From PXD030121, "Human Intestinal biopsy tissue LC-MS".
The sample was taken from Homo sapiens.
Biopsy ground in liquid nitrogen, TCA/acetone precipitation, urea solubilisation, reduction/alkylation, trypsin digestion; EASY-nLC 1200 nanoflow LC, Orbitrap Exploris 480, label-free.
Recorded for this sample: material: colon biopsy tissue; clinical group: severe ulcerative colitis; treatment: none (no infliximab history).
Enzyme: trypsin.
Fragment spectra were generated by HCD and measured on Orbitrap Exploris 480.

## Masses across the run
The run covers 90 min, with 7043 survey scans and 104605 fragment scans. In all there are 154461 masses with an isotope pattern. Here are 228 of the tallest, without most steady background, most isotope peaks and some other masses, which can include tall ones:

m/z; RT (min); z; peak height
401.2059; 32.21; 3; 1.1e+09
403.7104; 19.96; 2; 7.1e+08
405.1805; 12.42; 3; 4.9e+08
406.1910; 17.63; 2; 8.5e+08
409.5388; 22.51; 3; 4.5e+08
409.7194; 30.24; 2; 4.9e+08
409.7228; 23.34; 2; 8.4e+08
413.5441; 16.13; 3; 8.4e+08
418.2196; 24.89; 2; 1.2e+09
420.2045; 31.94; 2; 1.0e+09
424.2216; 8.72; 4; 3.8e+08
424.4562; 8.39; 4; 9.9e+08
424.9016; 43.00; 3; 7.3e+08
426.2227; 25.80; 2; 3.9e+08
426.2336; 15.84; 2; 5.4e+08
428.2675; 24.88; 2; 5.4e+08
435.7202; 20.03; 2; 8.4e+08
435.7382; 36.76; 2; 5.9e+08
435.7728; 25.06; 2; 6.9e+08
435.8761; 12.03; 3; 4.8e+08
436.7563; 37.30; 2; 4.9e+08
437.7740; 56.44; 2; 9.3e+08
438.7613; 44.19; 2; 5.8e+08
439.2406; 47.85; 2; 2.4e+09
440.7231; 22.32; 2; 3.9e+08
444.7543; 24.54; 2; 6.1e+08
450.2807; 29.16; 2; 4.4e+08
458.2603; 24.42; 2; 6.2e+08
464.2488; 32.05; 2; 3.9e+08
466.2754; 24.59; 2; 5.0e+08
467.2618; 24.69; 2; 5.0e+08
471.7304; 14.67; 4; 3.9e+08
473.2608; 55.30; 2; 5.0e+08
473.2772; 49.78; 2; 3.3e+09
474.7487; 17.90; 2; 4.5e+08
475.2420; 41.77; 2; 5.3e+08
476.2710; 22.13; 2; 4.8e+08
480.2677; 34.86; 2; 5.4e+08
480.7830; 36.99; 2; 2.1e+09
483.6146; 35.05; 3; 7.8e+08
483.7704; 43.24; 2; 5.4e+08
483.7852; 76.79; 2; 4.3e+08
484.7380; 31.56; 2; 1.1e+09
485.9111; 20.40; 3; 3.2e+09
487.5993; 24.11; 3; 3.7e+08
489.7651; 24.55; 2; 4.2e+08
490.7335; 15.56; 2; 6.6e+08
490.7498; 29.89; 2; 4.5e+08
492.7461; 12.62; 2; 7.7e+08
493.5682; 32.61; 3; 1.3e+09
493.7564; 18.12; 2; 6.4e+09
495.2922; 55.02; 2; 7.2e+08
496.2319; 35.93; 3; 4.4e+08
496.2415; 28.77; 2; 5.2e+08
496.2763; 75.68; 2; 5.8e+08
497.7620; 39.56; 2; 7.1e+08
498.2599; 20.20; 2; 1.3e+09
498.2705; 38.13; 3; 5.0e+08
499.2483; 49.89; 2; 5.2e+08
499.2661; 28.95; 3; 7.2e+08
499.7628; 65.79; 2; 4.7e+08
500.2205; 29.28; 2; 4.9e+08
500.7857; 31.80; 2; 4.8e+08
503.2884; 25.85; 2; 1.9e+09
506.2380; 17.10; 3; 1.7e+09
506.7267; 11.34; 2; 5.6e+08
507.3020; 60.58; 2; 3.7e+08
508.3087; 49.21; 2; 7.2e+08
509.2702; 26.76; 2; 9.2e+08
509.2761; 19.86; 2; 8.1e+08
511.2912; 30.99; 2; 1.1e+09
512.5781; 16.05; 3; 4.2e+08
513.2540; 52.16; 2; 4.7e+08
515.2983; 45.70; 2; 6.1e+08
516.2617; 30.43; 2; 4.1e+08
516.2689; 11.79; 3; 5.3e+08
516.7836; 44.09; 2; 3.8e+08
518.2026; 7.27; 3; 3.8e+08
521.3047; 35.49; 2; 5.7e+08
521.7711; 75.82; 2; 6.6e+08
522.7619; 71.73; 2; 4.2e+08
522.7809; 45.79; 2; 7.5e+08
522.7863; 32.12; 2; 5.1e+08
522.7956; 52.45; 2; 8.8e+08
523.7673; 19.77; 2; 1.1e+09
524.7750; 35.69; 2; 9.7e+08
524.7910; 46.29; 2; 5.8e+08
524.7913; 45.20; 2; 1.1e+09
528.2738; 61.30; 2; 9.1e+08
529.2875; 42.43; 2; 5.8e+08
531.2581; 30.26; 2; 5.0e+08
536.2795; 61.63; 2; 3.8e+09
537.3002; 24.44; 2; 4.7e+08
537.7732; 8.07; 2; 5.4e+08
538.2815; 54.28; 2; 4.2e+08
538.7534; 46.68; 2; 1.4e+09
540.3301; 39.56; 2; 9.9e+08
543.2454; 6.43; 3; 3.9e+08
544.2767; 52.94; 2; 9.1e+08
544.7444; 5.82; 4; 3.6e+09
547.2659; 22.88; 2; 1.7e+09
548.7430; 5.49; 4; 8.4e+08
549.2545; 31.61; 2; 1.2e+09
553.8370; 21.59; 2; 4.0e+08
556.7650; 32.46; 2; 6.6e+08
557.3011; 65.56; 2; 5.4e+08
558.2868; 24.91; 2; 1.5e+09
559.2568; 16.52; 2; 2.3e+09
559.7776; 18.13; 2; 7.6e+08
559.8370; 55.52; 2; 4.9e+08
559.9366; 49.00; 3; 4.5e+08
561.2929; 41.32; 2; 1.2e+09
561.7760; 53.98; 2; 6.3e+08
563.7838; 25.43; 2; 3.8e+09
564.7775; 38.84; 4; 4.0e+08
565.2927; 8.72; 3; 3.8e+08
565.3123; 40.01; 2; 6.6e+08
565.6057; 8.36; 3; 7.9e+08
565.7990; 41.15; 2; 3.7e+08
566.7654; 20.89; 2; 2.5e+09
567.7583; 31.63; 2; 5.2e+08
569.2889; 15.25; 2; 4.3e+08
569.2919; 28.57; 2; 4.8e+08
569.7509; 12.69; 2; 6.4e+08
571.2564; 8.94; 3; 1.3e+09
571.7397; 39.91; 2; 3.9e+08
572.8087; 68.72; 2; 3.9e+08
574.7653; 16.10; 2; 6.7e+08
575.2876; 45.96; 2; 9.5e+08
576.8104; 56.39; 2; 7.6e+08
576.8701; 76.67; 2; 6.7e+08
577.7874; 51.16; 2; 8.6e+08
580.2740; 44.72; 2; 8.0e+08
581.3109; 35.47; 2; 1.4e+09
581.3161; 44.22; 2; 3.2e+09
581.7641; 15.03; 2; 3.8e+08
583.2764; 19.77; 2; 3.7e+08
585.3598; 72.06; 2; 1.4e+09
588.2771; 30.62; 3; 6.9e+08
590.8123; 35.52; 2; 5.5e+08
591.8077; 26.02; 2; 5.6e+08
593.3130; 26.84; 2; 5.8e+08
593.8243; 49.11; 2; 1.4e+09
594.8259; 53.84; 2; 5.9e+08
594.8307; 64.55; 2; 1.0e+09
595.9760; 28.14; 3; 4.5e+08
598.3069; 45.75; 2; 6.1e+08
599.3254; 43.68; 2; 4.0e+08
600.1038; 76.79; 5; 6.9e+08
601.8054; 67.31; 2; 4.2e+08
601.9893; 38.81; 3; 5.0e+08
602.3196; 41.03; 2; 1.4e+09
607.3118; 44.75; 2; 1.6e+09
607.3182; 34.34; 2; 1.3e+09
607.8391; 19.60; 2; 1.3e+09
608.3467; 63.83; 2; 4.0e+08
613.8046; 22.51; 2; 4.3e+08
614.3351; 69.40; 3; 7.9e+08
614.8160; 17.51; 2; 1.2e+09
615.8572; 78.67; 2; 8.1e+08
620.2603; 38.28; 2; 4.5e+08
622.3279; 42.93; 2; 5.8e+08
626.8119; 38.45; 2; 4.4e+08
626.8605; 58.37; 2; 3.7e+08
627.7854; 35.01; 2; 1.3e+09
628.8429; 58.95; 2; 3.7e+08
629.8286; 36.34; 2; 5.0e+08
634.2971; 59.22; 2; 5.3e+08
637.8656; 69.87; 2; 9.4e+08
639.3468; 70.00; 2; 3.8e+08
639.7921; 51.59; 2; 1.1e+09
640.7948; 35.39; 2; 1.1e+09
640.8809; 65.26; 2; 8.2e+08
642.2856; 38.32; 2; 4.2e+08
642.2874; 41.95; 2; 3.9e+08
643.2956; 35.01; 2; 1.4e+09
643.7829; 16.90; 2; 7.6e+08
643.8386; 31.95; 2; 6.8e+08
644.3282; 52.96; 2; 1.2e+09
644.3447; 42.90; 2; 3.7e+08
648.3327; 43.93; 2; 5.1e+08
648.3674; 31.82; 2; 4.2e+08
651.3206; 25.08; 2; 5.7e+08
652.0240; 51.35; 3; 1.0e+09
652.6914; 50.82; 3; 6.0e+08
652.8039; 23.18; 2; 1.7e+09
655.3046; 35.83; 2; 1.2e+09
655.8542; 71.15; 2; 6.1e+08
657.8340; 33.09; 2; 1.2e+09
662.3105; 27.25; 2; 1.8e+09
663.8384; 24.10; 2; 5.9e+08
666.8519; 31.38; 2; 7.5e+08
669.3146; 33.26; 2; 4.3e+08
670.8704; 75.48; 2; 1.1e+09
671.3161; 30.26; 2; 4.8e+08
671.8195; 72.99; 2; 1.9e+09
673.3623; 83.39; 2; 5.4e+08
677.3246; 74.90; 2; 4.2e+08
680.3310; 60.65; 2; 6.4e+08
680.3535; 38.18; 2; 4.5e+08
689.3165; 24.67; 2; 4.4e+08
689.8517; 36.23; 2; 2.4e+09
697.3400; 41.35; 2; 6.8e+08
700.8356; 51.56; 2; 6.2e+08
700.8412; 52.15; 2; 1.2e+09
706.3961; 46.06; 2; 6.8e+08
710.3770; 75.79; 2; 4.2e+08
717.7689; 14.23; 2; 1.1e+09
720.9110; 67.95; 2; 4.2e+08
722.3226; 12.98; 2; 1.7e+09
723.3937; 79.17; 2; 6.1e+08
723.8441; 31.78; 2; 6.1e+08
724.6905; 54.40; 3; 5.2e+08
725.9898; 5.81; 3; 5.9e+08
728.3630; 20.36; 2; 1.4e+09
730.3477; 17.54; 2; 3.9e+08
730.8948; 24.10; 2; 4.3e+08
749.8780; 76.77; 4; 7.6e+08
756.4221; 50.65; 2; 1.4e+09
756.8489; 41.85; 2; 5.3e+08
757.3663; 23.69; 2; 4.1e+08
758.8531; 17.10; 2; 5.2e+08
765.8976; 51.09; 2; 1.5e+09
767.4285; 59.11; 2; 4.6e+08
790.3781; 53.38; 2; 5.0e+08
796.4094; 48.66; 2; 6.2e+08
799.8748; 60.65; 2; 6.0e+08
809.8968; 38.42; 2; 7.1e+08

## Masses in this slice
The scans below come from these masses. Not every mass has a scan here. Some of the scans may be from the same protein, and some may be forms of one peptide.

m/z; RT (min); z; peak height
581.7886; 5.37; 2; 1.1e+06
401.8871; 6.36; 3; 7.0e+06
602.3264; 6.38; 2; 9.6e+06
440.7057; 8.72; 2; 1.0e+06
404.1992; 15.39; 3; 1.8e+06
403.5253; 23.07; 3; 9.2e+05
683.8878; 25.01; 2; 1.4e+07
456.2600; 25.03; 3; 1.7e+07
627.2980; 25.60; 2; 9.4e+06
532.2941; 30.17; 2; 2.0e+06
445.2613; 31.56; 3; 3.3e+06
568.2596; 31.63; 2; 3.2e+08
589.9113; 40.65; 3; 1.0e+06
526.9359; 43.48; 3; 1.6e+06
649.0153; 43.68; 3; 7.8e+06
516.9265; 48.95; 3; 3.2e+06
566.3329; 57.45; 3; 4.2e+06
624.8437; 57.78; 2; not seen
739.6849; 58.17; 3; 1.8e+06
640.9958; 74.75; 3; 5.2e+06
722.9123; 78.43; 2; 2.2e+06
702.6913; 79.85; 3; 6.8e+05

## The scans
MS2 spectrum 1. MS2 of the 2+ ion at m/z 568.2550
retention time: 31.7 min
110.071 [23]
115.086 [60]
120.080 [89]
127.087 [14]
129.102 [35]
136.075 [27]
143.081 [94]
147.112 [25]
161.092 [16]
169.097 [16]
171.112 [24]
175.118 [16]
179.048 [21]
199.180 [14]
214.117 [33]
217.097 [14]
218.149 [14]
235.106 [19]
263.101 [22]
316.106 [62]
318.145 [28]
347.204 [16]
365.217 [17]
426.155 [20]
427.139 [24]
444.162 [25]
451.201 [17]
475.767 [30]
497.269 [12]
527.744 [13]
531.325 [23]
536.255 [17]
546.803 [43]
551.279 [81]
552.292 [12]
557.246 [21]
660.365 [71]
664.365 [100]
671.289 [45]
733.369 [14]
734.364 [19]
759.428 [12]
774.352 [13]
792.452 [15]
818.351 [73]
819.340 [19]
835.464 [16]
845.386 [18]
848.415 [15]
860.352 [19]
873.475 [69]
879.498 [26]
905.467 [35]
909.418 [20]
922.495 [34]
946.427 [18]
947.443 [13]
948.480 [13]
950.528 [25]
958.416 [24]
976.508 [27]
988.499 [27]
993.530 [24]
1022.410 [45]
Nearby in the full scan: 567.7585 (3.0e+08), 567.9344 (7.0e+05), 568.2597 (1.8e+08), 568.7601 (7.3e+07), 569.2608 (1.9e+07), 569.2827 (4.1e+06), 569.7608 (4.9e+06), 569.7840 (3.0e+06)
Fragment assignments: 110.07 = Imm-H; 120.08 = Imm-F; 171.11 = b2; 179.05 = y1; 316.11 = y2; 318.15 = b3; 426.16 = y3-H2O; 427.14 = y3-NH3; 444.16 = y3; 536.26 = precursor-CH4SO^2+; 557.25 = y4; 671.29 = y5; 818.35 = y6; 958.42 = y8-CH4SO; 1022.41 = y8
ID: LGM(ox)FNIQHC(cam)
Chance of being right: 0.99
From: Alpha-1-antitrypsin (SERPINA1, P01009)

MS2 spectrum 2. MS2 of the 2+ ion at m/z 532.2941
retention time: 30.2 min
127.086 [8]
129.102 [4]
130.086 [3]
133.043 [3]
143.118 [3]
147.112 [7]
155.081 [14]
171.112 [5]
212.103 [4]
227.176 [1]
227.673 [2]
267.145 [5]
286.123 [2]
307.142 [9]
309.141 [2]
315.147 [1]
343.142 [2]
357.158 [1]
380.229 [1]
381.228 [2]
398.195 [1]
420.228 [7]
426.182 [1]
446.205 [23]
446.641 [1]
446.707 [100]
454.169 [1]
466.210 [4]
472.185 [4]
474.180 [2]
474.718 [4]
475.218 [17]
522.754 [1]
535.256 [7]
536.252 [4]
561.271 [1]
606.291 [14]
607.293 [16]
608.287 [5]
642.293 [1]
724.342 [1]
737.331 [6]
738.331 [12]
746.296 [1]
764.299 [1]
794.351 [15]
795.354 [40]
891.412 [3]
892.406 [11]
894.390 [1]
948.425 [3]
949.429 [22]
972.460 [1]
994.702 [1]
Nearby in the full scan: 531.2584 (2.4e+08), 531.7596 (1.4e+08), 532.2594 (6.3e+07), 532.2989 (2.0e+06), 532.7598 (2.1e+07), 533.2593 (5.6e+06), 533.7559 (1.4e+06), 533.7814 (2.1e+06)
Fragment assignments: no ion series assigned
ID: no confident match
Seems to contain ions of: LGPGMADIC(cam)K, 2+, precursor 531.26. Ions: 147.11 = y1; 171.11 = b2; 307.14 = y2; 420.23 = y3; 535.26 = y4; 606.29 = y5; 642.29 = b7; 737.33 = y6; 794.35 = y7; 891.41 = y8; 948.43 = y9

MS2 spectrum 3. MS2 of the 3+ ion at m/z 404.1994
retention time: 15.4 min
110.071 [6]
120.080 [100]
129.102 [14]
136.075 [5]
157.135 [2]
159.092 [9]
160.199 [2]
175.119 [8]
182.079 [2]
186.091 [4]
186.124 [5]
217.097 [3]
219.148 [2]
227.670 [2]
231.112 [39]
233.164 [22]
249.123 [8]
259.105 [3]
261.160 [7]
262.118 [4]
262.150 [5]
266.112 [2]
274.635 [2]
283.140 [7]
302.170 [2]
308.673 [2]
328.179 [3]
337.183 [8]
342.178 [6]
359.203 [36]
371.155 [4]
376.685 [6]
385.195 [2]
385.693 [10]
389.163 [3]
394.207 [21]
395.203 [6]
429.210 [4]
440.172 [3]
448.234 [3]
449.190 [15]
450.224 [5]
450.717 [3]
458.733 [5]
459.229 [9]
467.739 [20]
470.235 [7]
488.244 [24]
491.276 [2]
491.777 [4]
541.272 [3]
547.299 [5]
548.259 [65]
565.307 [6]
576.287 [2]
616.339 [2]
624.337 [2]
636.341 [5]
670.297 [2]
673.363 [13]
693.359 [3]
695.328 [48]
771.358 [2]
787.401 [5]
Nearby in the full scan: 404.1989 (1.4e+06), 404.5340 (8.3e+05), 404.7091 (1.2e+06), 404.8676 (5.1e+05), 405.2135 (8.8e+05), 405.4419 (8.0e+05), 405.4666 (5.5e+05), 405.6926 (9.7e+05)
Fragment assignments: 120.08 = Imm-F; 175.12 = y1; 186.12 = GK internal; 249.12 = a2; 259.11 = b2-H2O; 262.12 = FN internal; 262.15 = y2; 308.67 = y5^2+; 328.18 = y6-H2O^2+; 337.18 = y6^2+; 342.18 = y3-NH3; 359.20 = y3; 385.20 = y7-H2O^2+; 385.69 = y7-NH3^2+; 394.21 = y7^2+; 429.21 = NGKE internal; 458.73 = y8-H2O^2+; 459.23 = y8-NH3^2+; 467.74 = y8^2+; 470.24 = y4-H2O; 488.24 = y4; 541.27 = y9^2+; 616.34 = y5; 673.36 = y6; 787.40 = y7
ID: EFFNGKEPSR
Chance of being right: 0.99
From: Endoplasmic reticulum chaperone BiP (HSPA5, P11021)

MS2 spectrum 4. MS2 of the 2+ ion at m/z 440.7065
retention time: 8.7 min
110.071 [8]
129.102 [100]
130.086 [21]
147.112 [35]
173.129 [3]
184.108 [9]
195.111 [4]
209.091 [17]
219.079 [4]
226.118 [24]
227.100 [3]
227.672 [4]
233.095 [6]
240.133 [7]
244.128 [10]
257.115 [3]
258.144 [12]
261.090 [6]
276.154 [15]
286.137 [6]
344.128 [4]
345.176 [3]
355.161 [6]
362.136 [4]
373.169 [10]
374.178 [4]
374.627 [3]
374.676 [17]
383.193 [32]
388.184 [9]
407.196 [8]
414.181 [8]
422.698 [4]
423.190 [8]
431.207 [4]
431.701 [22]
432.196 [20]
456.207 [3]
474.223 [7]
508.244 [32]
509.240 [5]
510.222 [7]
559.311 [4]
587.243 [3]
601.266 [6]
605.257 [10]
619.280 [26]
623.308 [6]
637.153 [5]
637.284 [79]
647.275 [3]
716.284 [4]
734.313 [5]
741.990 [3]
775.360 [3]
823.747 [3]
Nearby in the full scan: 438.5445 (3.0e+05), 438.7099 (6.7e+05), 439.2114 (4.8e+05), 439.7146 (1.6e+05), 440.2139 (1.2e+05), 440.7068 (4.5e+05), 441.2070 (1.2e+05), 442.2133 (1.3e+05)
Fragment assignments: 129.10 = y1-H2O; 130.09 = y1-NH3; 147.11 = y1; 226.12 = b2-H2O; 227.10 = b2-NH3; 233.10 = TM internal; 244.13 = b2; 258.14 = y2-H2O; 261.09 = ME internal; 276.15 = y2; 344.13 = ETM-H2O internal; 345.18 = a3; 355.16 = b3-H2O; 362.14 = ETM internal; 373.17 = b3; 374.68 = y6-NH3^2+; 383.19 = y6^2+; 407.20 = y3; 431.70 = precursor-H2O^2+; 432.20 = precursor-NH3^2+; 456.21 = b4-H2O; 474.22 = b4; 508.24 = y4; 587.24 = b5-H2O; 605.26 = b5; 619.28 = y5-H2O; 637.28 = y5; 716.28 = b6-H2O
ID: DKETMEK
Chance of being right: 0.99
From: Endoplasmic reticulum chaperone BiP (HSPA5, P11021)

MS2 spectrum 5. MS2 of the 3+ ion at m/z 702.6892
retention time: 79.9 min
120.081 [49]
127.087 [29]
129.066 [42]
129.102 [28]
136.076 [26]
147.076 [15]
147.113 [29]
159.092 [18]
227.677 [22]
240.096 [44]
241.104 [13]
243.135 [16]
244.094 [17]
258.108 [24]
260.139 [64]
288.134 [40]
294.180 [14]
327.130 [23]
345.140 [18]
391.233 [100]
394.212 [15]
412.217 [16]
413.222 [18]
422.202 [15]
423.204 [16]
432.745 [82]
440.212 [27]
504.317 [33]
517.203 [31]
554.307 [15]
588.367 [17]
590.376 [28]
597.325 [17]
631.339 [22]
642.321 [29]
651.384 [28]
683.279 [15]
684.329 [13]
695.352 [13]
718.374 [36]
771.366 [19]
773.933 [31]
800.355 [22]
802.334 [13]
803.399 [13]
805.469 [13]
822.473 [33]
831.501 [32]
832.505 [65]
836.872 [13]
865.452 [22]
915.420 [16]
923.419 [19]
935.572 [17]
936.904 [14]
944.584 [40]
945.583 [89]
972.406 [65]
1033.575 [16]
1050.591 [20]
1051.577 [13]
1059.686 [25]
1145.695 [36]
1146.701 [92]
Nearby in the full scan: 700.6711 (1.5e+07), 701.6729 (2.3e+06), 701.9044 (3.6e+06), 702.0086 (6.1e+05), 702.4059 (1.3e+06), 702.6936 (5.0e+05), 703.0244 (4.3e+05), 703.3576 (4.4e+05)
Fragment assignments: 120.08 = Imm-F; 129.10 = y1-H2O; 147.11 = y1; 159.09 = Imm-W; 260.14 = a2; 288.13 = b2; 294.18 = y2; 327.13 = NDP internal; 391.23 = y3; 412.22 = PSVQ internal; 504.32 = y4; 517.20 = b4; 651.38 = y5; 683.28 = b6-H2O; 800.36 = b7; 935.57 = y7; 1033.58 = y8-NH3; 1050.59 = y8
ID: TWNDPSVQQDIK(carb)FLPFK
Chance of being right: 0.90
From: Endoplasmic reticulum chaperone BiP (HSPA5, P11021)

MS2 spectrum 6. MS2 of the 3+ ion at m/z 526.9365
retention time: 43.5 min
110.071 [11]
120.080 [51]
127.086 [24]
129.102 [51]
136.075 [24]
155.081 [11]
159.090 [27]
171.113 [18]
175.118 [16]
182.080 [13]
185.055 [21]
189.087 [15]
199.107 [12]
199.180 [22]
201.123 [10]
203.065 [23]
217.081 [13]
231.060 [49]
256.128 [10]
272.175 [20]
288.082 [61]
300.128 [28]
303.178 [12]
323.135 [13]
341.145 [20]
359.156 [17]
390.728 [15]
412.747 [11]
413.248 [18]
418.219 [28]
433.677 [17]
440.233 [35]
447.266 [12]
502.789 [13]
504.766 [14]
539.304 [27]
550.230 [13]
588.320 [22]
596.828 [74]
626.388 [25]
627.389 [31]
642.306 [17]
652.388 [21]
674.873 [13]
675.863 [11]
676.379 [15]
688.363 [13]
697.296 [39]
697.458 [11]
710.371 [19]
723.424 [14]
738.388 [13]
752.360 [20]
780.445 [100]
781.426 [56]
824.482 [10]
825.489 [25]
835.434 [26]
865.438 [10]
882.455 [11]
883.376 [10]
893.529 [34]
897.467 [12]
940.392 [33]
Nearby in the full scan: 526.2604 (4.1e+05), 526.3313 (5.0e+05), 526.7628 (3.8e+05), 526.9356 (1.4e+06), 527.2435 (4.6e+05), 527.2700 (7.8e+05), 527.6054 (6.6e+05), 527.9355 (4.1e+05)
Fragment assignments: 110.07 = Imm-H; 175.12 = y1; 203.07 = a2; 231.06 = b2; 288.08 = b3; 300.13 = GNQ internal; 303.18 = y2; 390.73 = y7^2+; 440.23 = y3; 447.27 = y8^2+; 502.79 = y9-NH3^2+; 539.30 = y4; 588.32 = y11-NH3^2+; 596.83 = y11^2+; 652.39 = y5; 674.87 = y13^2+; 723.42 = y6; 780.45 = y7; 893.53 = y8
ID: DDGVGNQLGALVHQR
Chance of being right: 0.99
From: Far upstream element-binding protein 3 (FUBP3, Q96I24)

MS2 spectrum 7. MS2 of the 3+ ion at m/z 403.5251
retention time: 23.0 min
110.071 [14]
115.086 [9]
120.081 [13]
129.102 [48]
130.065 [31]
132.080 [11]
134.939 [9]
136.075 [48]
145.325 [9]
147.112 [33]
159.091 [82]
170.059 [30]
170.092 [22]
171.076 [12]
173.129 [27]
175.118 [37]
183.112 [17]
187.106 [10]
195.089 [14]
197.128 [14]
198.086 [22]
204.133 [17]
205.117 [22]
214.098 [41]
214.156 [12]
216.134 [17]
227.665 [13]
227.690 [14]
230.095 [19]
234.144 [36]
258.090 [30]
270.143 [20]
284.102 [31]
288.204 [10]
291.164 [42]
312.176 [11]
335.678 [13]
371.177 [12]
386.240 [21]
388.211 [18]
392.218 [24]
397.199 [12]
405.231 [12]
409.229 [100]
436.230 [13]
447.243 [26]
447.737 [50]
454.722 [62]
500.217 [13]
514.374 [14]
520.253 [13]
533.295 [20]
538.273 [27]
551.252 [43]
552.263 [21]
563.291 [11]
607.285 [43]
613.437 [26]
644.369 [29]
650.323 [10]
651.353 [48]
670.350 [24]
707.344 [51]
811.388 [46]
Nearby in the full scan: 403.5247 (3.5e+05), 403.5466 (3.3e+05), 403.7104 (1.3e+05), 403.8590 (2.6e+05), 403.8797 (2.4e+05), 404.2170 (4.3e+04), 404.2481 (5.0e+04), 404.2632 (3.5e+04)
Fragment assignments: 110.07 = Imm-H; 159.09 = Imm-W; 175.12 = y1; 205.12 = y3^2+; 284.10 = b2-NH3; 312.18 = y2; 409.23 = y3; 454.72 = y7^2+; 500.22 = PC(cam)LE internal; 520.25 = y4-H2O; 538.27 = y4; 651.35 = y5; 811.39 = y6
ID: WNPC(cam)LEPHR
Chance of being right: 0.99
From: Biotinidase (BTD, P43251)

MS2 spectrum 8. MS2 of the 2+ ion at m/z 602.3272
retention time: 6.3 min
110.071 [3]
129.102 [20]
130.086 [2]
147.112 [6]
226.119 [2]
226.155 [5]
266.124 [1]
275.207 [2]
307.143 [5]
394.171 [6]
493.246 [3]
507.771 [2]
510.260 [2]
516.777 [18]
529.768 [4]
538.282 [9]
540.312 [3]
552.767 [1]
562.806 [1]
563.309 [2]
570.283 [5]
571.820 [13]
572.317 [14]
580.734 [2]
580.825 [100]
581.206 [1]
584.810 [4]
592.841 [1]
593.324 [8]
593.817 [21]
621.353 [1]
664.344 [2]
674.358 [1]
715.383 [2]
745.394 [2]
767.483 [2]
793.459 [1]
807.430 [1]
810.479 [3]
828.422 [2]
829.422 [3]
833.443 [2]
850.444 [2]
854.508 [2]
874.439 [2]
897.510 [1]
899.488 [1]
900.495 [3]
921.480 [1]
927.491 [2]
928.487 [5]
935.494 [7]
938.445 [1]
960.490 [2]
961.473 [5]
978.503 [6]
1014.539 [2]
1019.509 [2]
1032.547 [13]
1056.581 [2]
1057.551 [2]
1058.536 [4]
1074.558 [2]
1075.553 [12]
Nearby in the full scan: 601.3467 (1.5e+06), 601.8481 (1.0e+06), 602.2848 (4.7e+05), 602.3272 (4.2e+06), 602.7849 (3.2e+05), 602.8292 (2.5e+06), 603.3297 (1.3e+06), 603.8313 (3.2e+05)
Fragment assignments: 129.10 = y1-H2O; 130.09 = y1-NH3; 147.11 = y1; 226.12 = PGA internal; 226.16 = b2; 307.14 = y2; 394.17 = y3; 493.25 = y4; 529.77 = y10-NH3^2+; 538.28 = y10^2+; 540.31 = b6; 593.32 = precursor-H2O^2+; 593.82 = precursor-NH3^2+; 664.34 = y5; 745.39 = y6-H2O; 793.46 = b8-NH3; 810.48 = b8; 850.44 = y7; 897.51 = b9; 921.48 = y8; 960.49 = y9-H2O; 961.47 = y9-NH3; 978.50 = y9; 1057.55 = b10; 1058.54 = y10-NH3; 1075.55 = y10
ID: KPGASVK(carb)VSC(cam)K
Chance of being right: 0.90
From: Immunoglobulin heavy variable 1-3 (IGHV1-3, A0A0C4DH29) (or a close relative)

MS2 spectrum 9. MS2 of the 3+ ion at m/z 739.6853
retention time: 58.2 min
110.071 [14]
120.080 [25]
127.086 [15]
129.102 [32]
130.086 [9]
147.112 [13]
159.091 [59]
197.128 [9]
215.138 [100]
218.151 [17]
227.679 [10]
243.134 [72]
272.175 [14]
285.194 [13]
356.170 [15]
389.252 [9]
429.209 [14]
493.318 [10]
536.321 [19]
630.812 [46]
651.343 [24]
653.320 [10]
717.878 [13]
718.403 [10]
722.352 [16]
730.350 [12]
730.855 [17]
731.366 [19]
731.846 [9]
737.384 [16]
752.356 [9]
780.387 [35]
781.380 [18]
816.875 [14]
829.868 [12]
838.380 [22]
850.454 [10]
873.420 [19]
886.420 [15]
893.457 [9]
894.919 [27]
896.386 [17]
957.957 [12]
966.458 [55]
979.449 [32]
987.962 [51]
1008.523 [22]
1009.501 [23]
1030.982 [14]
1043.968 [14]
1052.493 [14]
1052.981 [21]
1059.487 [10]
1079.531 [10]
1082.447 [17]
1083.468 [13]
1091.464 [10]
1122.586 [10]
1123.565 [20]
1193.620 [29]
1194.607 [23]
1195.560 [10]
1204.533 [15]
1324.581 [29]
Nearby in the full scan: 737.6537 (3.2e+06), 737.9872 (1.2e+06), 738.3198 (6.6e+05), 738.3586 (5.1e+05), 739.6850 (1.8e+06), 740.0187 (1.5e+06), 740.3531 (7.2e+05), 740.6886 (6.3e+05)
Fragment assignments: 110.07 = Imm-H; 120.08 = Imm-F; 129.10 = y1-H2O; 130.09 = y1-NH3; 147.11 = y1; 159.09 = Imm-W; 215.14 = a2; 218.15 = y2; 243.13 = b2; 389.25 = y3; 429.21 = b3; 536.32 = y4; 651.34 = y5; 653.32 = b5-H2O; 730.35 = y12^2+; 730.86 = y12^2+ M+1; 780.39 = y6; 829.87 = y14-NH3^2+; 838.38 = y14^2+; 886.42 = y15-NH3^2+; 893.46 = y7; 894.92 = y15^2+; 979.45 = y16-NH3^2+; 987.96 = y16^2+; 1043.97 = y17-NH3^2+; 1052.49 = y17^2+; 1079.53 = y9; 1324.58 = b11
ID: IEWLESHQDADIEDFK(carb)AK
Chance of being right: 0.90
From: Endoplasmic reticulum chaperone BiP (HSPA5, P11021)

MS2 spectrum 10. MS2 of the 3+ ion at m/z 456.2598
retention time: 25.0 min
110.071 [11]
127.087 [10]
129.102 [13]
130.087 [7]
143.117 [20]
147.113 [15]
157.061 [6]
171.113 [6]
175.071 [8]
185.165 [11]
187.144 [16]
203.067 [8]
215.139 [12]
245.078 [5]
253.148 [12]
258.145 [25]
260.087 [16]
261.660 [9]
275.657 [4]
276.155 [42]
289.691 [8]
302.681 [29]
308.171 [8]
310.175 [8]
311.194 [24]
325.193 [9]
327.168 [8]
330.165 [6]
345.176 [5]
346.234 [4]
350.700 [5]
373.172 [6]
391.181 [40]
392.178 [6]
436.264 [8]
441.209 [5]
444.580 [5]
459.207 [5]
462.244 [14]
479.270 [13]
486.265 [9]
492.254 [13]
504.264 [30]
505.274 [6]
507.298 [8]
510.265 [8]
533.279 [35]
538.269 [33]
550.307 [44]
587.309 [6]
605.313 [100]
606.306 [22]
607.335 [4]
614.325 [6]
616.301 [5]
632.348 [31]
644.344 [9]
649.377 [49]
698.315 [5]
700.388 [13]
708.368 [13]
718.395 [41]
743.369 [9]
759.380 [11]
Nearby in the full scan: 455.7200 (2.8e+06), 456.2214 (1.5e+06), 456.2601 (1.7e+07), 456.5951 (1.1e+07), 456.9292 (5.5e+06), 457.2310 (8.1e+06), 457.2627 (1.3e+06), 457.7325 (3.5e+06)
Fragment assignments: 110.07 = Imm-H; 129.10 = y1-H2O; 130.09 = y1-NH3; 143.12 = a2; 147.11 = y1; 171.11 = b2; 187.14 = LT-CO internal; 215.14 = LT internal; 245.08 = DE internal; 258.15 = y2-H2O; 275.66 = b5^2+; 276.16 = y2; 308.17 = b3; 325.19 = b6^2+; 330.17 = TID internal; 350.70 = y6-H2O^2+; 373.17 = y3-H2O; 391.18 = y3; 459.21 = TIDE internal; 462.24 = b4-NH3; 479.27 = b4; 504.26 = y4; 533.28 = b5-NH3; 550.31 = b5; 605.31 = y5; 632.35 = b6-NH3; 649.38 = b6; 700.39 = y6-H2O; 718.40 = y6
ID: AVHK(carb)AVLTIDEK
Chance of being right: 0.90
From: Alpha-1-antitrypsin (SERPINA1, P01009)

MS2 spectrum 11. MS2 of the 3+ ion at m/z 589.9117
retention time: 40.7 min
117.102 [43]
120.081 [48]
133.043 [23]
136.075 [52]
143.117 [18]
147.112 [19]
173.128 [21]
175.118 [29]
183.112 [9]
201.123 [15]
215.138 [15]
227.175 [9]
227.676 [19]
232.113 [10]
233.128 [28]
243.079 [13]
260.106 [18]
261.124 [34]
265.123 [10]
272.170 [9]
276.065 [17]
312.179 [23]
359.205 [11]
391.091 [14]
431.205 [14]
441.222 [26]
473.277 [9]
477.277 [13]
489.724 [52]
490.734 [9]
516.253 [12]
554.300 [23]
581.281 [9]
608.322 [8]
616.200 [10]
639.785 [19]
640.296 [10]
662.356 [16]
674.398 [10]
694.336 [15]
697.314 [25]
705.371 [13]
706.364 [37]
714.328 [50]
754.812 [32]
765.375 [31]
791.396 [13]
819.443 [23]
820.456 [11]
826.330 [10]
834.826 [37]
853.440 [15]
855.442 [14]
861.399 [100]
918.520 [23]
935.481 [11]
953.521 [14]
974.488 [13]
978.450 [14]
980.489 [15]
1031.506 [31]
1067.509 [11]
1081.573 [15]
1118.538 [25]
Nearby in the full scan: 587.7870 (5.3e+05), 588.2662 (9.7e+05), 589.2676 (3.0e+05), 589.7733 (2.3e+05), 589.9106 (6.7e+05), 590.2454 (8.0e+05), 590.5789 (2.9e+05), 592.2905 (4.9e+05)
Fragment assignments: 120.08 = Imm-F; 133.04 = Imm-C(cam); 175.12 = y1; 232.11 = a2; 260.11 = b2; 276.07 = C(cam)D internal; 312.18 = y2; 391.09 = C(cam)DD internal; 431.21 = y6^2+; 441.22 = y3; 516.25 = y8^2+; 554.30 = y4; 639.79 = y10^2+; 697.31 = y11^2+; 714.33 = y5; 754.81 = y12^2+; 826.33 = y13-NH3^2+; 834.83 = y13^2+; 861.40 = y6; 974.49 = y7; 1031.51 = y8; 1118.54 = y9
ID: VC(cam)DDC(cam)SGIFC(cam)LEHR
Chance of being right: 0.99
From: AN1-type zinc finger protein 1 (ZFAND1, Q8TCF1)

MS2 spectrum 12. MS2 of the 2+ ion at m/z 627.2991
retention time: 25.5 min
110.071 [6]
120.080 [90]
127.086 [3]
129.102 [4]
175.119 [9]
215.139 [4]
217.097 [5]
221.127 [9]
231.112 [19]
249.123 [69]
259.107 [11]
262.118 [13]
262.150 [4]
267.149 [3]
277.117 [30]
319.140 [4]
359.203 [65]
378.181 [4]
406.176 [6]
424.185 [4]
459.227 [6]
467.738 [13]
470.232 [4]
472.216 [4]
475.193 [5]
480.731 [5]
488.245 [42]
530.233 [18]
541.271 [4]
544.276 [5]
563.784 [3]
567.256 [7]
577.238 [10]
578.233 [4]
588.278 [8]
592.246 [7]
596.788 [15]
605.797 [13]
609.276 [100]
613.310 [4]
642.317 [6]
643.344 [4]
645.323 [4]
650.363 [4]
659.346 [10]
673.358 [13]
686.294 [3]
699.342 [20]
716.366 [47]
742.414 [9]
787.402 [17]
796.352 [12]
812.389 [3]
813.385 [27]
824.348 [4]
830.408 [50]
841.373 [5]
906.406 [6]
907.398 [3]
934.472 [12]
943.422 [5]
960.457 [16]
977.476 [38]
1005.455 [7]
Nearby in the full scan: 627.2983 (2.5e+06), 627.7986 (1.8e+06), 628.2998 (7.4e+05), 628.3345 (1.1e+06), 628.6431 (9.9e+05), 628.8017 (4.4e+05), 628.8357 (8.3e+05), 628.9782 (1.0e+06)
Against scan 3, this peptide measures about 43.01 Da heavier. Recurring here: that scan's y1, y2, y3 and y4. Moved by the same mass: scan 3's y5 to 659.35, y6 to 716.37, y7 to 830.41.
Fragment assignments: 120.08 = Imm-F; 175.12 = y1; 249.12 = a2; 259.11 = b2-H2O; 262.12 = FN internal; 262.15 = y2; 277.12 = b2; 319.14 = FNG internal; 359.20 = y3; 406.18 = b3-H2O; 424.19 = b3; 470.23 = y4-H2O; 472.22 = NGK(carb)E internal; 480.73 = y8-NH3^2+; 488.25 = y4; 577.24 = b5-H2O; 642.32 = y5-NH3; 659.35 = y5; 699.34 = y6-NH3; 716.37 = y6; 813.39 = y7-NH3; 830.41 = y7; 960.46 = y8-NH3; 977.48 = y8
ID: EFFNGK(carb)EPSR
Chance of being right: 0.90
From: Endoplasmic reticulum chaperone BiP (HSPA5, P11021)

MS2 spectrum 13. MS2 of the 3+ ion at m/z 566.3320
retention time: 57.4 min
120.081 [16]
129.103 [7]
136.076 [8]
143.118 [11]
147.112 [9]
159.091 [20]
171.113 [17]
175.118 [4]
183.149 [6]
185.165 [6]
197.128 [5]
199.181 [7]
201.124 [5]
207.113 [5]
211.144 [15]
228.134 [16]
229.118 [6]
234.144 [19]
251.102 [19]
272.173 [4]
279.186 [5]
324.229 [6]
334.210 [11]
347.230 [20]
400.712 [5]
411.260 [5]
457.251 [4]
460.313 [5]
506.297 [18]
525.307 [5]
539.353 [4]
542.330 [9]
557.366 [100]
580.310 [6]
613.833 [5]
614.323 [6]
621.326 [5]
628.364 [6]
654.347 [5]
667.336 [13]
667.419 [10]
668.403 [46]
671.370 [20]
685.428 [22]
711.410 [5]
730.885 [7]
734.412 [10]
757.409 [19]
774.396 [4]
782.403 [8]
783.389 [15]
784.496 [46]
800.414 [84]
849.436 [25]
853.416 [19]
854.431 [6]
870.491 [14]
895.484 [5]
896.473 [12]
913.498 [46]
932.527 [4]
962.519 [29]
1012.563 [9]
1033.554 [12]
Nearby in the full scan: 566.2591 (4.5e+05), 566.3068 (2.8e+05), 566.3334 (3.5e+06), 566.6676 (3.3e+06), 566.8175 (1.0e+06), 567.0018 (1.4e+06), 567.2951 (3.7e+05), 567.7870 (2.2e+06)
Fragment assignments: 129.10 = y1-H2O; 147.11 = y1; 183.15 = PI-CO internal; 201.12 = IS internal; 211.14 = PI internal; 228.13 = VQ internal; 234.14 = y2; 279.19 = y5^2+; 324.23 = PII internal; 334.21 = y6-H2O^2+; 347.23 = y3; 400.71 = b6^2+; 411.26 = PIIS internal; 457.25 = b7^2+; 460.31 = y4; 525.31 = b4-NH3; 539.35 = y5-H2O; 542.33 = b4; 557.37 = y5; 654.35 = b5-NH3; 667.42 = y6-H2O; 668.40 = y6-NH3; 671.37 = b5; 685.43 = y6; 782.40 = b6-H2O; 783.39 = b6-NH3; 784.50 = y7; 800.41 = b6; 895.48 = b7-H2O; 896.47 = b7-NH3; 913.50 = b7; 1012.56 = b8
ID: KK(carb)ELEEIVQPIISK
Chance of being right: 0.80
Other candidates: K(carb)KELEEIVQPIISK, probability 0.05
From: Endoplasmic reticulum chaperone BiP (HSPA5, P11021)

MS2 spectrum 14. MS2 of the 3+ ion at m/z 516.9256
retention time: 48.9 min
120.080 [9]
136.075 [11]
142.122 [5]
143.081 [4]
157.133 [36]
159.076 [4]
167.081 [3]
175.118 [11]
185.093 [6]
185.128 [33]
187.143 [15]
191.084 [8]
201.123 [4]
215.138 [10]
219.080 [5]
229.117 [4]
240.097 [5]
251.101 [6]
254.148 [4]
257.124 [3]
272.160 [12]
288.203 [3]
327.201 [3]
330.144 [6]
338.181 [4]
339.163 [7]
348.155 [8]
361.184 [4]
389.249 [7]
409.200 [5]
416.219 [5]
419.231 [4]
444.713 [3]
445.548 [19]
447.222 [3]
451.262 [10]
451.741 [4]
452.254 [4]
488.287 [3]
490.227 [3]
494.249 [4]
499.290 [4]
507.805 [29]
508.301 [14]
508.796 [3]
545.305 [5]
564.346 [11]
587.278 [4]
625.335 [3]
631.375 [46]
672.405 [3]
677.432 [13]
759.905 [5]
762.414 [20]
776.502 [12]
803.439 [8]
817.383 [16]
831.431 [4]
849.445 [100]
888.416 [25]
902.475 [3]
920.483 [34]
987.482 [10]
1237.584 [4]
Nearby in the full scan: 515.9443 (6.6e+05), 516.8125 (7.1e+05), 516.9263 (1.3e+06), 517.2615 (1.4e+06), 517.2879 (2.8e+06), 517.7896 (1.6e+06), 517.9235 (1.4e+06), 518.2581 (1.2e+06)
Fragment assignments: 120.08 = Imm-F; 136.08 = Imm-Y; 175.12 = y1; 187.14 = a2; 215.14 = b2; 361.18 = y3; 409.20 = y7^2+; 444.71 = y8^2+; 445.55 = y12^3+; 490.23 = y4; 494.25 = y9^2+; 587.28 = y5; 817.38 = y7; 888.42 = y8; 987.48 = y9; 1237.58 = y11
ID: ITPSYVAFT(-h2o)PEGER
Chance of being right: 0.85
Other candidates: none of these, probability 0.15
From: Endoplasmic reticulum chaperone BiP (HSPA5, P11021)

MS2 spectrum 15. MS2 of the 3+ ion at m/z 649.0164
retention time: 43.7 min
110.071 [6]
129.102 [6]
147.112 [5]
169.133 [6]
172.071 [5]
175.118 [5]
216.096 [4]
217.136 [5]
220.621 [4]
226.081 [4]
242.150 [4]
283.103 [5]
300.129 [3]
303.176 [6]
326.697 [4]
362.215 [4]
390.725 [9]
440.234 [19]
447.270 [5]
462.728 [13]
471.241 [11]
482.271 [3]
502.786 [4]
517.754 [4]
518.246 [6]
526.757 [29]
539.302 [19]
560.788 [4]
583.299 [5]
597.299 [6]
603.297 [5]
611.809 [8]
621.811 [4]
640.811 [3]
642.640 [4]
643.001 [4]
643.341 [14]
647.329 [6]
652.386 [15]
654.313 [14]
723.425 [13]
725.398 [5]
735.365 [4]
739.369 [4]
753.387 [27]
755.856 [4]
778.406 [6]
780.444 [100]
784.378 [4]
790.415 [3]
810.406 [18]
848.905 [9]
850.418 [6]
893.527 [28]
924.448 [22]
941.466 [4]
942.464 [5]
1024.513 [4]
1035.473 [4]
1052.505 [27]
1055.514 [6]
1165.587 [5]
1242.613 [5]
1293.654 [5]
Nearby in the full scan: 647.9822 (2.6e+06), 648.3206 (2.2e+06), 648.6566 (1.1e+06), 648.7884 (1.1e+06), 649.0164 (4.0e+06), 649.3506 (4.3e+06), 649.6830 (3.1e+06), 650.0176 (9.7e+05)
Relative to scan 6, the neutral mass is about 366.24 Da heavier. Shared peaks include that scan's y3, y4, y5, y6, y7, y7^2+, y8 and y8^2+. Shifted by that mass: scan 6's b2 to 597.30 (b5 here), b3 to 654.31 (b6 here).
Fragment assignments: 110.07 = Imm-H; 172.07 = GN internal; 175.12 = y1; 220.62 = y3^2+; 242.15 = QL internal; 300.13 = GNQ internal; 303.18 = y2; 326.70 = y5^2+; 362.22 = y6^2+; 390.73 = y7^2+; 440.23 = y3; 447.27 = y8^2+; 462.73 = b9^2+; 482.27 = b4; 502.79 = y9-NH3^2+; 517.75 = b10-H2O^2+; 518.25 = b10-NH3^2+; 526.76 = b10^2+; 539.30 = y4; 583.30 = b11^2+; 597.30 = b5; 603.30 = b12-NH3^2+; 611.81 = b12^2+; 643.34 = precursor-NH3^3+; 647.33 = b13^2+; 652.39 = y5; 654.31 = b6; 723.43 = y6; 753.39 = b7; 780.44 = y7; 810.41 = b8; 893.53 = y8; 924.45 = b9; 1024.51 = a10; 1035.47 = b10-NH3; 1052.51 = b10; 1165.59 = b11; 1293.65 = b13
ID: RPLDDGVGNQLGALVHQR
Chance of being right: 0.99
From: Far upstream element-binding protein 3 (FUBP3, Q96I24)

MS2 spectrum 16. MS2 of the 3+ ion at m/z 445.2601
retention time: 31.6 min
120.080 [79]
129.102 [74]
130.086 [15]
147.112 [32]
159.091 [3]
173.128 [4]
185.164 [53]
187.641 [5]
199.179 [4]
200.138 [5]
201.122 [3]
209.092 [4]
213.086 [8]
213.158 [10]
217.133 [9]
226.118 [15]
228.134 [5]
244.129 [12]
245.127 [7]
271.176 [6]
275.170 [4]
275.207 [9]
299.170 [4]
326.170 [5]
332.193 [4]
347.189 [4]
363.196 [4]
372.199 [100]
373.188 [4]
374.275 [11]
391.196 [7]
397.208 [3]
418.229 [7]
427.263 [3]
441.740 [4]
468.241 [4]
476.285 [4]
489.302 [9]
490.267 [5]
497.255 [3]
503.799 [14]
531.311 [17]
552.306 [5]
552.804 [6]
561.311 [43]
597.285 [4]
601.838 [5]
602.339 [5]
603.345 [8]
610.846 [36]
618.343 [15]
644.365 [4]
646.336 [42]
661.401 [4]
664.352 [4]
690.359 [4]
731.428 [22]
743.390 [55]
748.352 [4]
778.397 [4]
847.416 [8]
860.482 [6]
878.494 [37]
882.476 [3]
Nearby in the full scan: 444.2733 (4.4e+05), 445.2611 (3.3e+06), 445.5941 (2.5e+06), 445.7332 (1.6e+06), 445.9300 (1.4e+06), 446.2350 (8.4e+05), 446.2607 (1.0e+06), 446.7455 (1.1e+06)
Fragment assignments: 120.08 = Imm-F; 129.10 = y1-H2O; 130.09 = y1-NH3; 147.11 = y1; 185.16 = a2; 187.64 = y3^2+; 213.16 = b2; 244.13 = DK internal; 275.21 = y2; 374.28 = y3; 391.20 = DKF internal; 489.30 = y4; 490.27 = VDKF internal; 503.80 = y8^2+; 552.31 = y9-H2O^2+; 552.80 = y9-NH3^2+; 561.31 = y9^2+; 601.84 = y10-H2O^2+; 602.34 = y10-H2O^2+ M+1; 603.35 = b5; 610.85 = y10^2+; 618.34 = y5; 731.43 = y6; 860.48 = y7-H2O; 878.49 = y7
ID: LVDKFLEDVKK
Chance of being right: 0.99
From: Alpha-1-antitrypsin (SERPINA1, P01009)
Probable second peptide in the scan: FPDLAAEK, 2+, precursor 445.73. Ions: 245.13 = b2; 347.19 = y3; 418.23 = y4; 531.31 = y5; 646.34 = y6; 743.39 = y7

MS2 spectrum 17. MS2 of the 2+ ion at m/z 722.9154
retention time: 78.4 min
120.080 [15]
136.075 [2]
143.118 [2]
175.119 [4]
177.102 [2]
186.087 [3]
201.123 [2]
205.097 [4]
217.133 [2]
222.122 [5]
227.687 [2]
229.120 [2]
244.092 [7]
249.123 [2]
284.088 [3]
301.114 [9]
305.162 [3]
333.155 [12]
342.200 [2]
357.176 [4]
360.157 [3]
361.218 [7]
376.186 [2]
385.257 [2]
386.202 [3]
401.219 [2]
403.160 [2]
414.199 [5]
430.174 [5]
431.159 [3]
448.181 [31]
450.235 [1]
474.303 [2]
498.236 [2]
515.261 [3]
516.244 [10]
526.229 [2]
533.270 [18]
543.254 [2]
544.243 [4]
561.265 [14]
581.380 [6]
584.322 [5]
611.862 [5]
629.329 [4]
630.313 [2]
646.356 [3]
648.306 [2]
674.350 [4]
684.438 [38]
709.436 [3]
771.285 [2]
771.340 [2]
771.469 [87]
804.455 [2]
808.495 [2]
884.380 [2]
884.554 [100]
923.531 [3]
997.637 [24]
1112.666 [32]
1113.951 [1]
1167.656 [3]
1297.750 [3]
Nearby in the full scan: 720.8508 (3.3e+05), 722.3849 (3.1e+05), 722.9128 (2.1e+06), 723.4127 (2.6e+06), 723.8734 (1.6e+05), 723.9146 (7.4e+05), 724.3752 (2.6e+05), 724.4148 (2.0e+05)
Fragment assignments: 120.08 = Imm-F; 175.12 = y1; 177.10 = GF-CO internal; 201.12 = ID-CO internal; 205.10 = GF internal; 229.12 = ID internal; 244.09 = b3; 357.18 = b4; 386.20 = a5; 414.20 = b5; 533.27 = a6; 543.25 = b6-H2O; 561.27 = b6; 646.36 = a7; 674.35 = b7
ID: DAGIGFILVIDRR
Chance of being right: 0.60
Other candidates: none of these, probability 0.40
From: Guanine nucleotide exchange factor DBS (MCF2L, O15068), if the peptide is right

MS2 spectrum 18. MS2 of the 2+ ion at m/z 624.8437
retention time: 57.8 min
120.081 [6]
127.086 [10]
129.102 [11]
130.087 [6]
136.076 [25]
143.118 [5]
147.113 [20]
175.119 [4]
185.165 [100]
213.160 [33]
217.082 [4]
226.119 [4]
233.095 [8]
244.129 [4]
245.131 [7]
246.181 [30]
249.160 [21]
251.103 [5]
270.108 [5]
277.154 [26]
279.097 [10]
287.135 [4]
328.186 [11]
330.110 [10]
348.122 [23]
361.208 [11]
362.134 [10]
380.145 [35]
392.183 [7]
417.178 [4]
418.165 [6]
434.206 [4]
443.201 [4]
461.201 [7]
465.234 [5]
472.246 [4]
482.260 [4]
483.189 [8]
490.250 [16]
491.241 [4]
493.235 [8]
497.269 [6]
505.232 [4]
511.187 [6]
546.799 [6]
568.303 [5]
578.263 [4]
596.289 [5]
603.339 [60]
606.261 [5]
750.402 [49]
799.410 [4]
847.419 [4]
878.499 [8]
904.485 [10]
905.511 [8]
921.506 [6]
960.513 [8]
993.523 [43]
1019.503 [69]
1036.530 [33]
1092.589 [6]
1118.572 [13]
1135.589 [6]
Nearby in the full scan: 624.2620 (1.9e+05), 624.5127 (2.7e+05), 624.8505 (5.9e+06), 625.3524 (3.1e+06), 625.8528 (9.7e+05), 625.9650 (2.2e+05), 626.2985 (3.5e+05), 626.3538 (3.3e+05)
Relative to scan 16, this peptide measures about 85.09 Da lighter. The peaks in common include that scan's b2 and y1. Moved by the same mass, divided by the ion's charge: scan 16's y10^2+ to 568.30 (y9^2+ here).
Fragment assignments: 120.08 = Imm-F; 129.10 = y1-H2O; 130.09 = y1-NH3; 147.11 = y1; 185.17 = a2; 213.16 = b2; 246.18 = y2; 287.14 = DK(carb) internal; 328.19 = b3; 361.21 = y3; 434.21 = DK(carb)F internal; 482.26 = b4-NH3; 490.25 = y4; 505.23 = FLED internal; 568.30 = y9^2+; 603.34 = y5; 750.40 = y6; 904.49 = y7-NH3; 921.51 = y7; 1019.50 = y8-NH3; 1036.53 = y8; 1118.57 = y9-NH3; 1135.59 = y9
ID: LVDK(carb)FLEDVK
Chance of being right: 0.90
From: Alpha-1-antitrypsin (SERPINA1, P01009)

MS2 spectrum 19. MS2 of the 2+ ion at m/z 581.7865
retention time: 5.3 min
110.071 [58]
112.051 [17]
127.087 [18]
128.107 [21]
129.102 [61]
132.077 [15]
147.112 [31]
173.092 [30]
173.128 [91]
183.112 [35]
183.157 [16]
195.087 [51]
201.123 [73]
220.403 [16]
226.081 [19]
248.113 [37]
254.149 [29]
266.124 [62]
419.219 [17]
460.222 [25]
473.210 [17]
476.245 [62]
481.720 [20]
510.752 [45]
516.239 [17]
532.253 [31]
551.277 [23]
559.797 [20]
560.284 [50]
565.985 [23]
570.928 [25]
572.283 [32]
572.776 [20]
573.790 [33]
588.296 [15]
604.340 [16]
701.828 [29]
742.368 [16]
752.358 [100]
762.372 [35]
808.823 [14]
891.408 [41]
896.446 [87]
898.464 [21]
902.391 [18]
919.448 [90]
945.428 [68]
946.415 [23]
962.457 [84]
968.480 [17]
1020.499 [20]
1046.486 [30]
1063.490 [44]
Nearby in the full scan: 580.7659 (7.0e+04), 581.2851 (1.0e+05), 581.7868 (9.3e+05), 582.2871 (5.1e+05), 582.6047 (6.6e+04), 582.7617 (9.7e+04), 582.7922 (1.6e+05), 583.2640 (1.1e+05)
Fragment assignments: 129.10 = y1-H2O; 147.11 = y1; 173.13 = a2; 183.11 = b2-H2O; 201.12 = b2; 254.15 = b3-H2O; 419.22 = y4; 473.21 = y9-NH3^2+; 476.25 = y5; 516.24 = b5; 532.25 = y10^2+; 572.78 = precursor-H2O^2+; 762.37 = y7; 891.41 = y8; 945.43 = y9-NH3; 962.46 = y9; 1046.49 = y10-NH3; 1063.49 = y10
ID: VTAEDK(carb)GTGNK
Chance of being right: 0.45
Other candidates: none of these, probability 0.55
From: Endoplasmic reticulum chaperone BiP (HSPA5, P11021), if the peptide is right

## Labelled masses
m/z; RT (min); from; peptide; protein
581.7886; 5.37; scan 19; VTAEDK(carb)GTGNK (only a guess); HSPA5, if the peptide is right
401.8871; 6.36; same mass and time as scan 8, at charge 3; KPGASVK(carb)VSC(cam)K; IGHV1-3 (or a close relative)
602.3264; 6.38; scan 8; KPGASVK(carb)VSC(cam)K; IGHV1-3 (or a close relative)
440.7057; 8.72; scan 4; DKETMEK; HSPA5
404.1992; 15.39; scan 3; EFFNGKEPSR; HSPA5
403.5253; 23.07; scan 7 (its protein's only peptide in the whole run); WNPC(cam)LEPHR; BTD (rests on one peptide)
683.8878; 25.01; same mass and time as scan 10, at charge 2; AVHK(carb)AVLTIDEK; SERPINA1
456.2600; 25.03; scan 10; AVHK(carb)AVLTIDEK; SERPINA1
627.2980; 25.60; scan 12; EFFNGK(carb)EPSR; HSPA5
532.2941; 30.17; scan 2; no label; -
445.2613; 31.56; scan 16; LVDKFLEDVKK; SERPINA1
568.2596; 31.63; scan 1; LGM(ox)FNIQHC(cam); SERPINA1
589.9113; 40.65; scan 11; VC(cam)DDC(cam)SGIFC(cam)LEHR; ZFAND1
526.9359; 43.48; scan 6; DDGVGNQLGALVHQR; FUBP3
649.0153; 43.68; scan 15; RPLDDGVGNQLGALVHQR; FUBP3
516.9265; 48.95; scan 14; ITPSYVAFT(-h2o)PEGER; HSPA5
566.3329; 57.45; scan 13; KK(carb)ELEEIVQPIISK (site uncertain); HSPA5
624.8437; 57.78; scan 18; LVDK(carb)FLEDVK; SERPINA1
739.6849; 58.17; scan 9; IEWLESHQDADIEDFK(carb)AK; HSPA5
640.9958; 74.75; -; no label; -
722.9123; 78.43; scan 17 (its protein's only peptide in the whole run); DAGIGFILVIDRR (uncertain); MCF2L, if the peptide is right (rests on one peptide)
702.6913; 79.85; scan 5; TWNDPSVQQDIK(carb)FLPFK; HSPA5

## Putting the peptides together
- Scans 1, 10, 16 and 18: 4 peptides of Alpha-1-antitrypsin (SERPINA1, P01009). These scans cover residues 150-160, 248-256 and 356-367 of its 418 residues.
- Scans 3, 4, 5, 9, 12, 13 and 14: 6 peptides of Endoplasmic reticulum chaperone BiP (HSPA5, P11021). These scans cover residues 61-74, 102-118, 377-386, 590-596 and 602-633 of its 654 residues. Scan 19 may belong here too.
- Scans 6 and 15: 2 peptides of Far upstream element-binding protein 3 (FUBP3, Q96I24). These scans cover residues 58-75 of its 572 residues.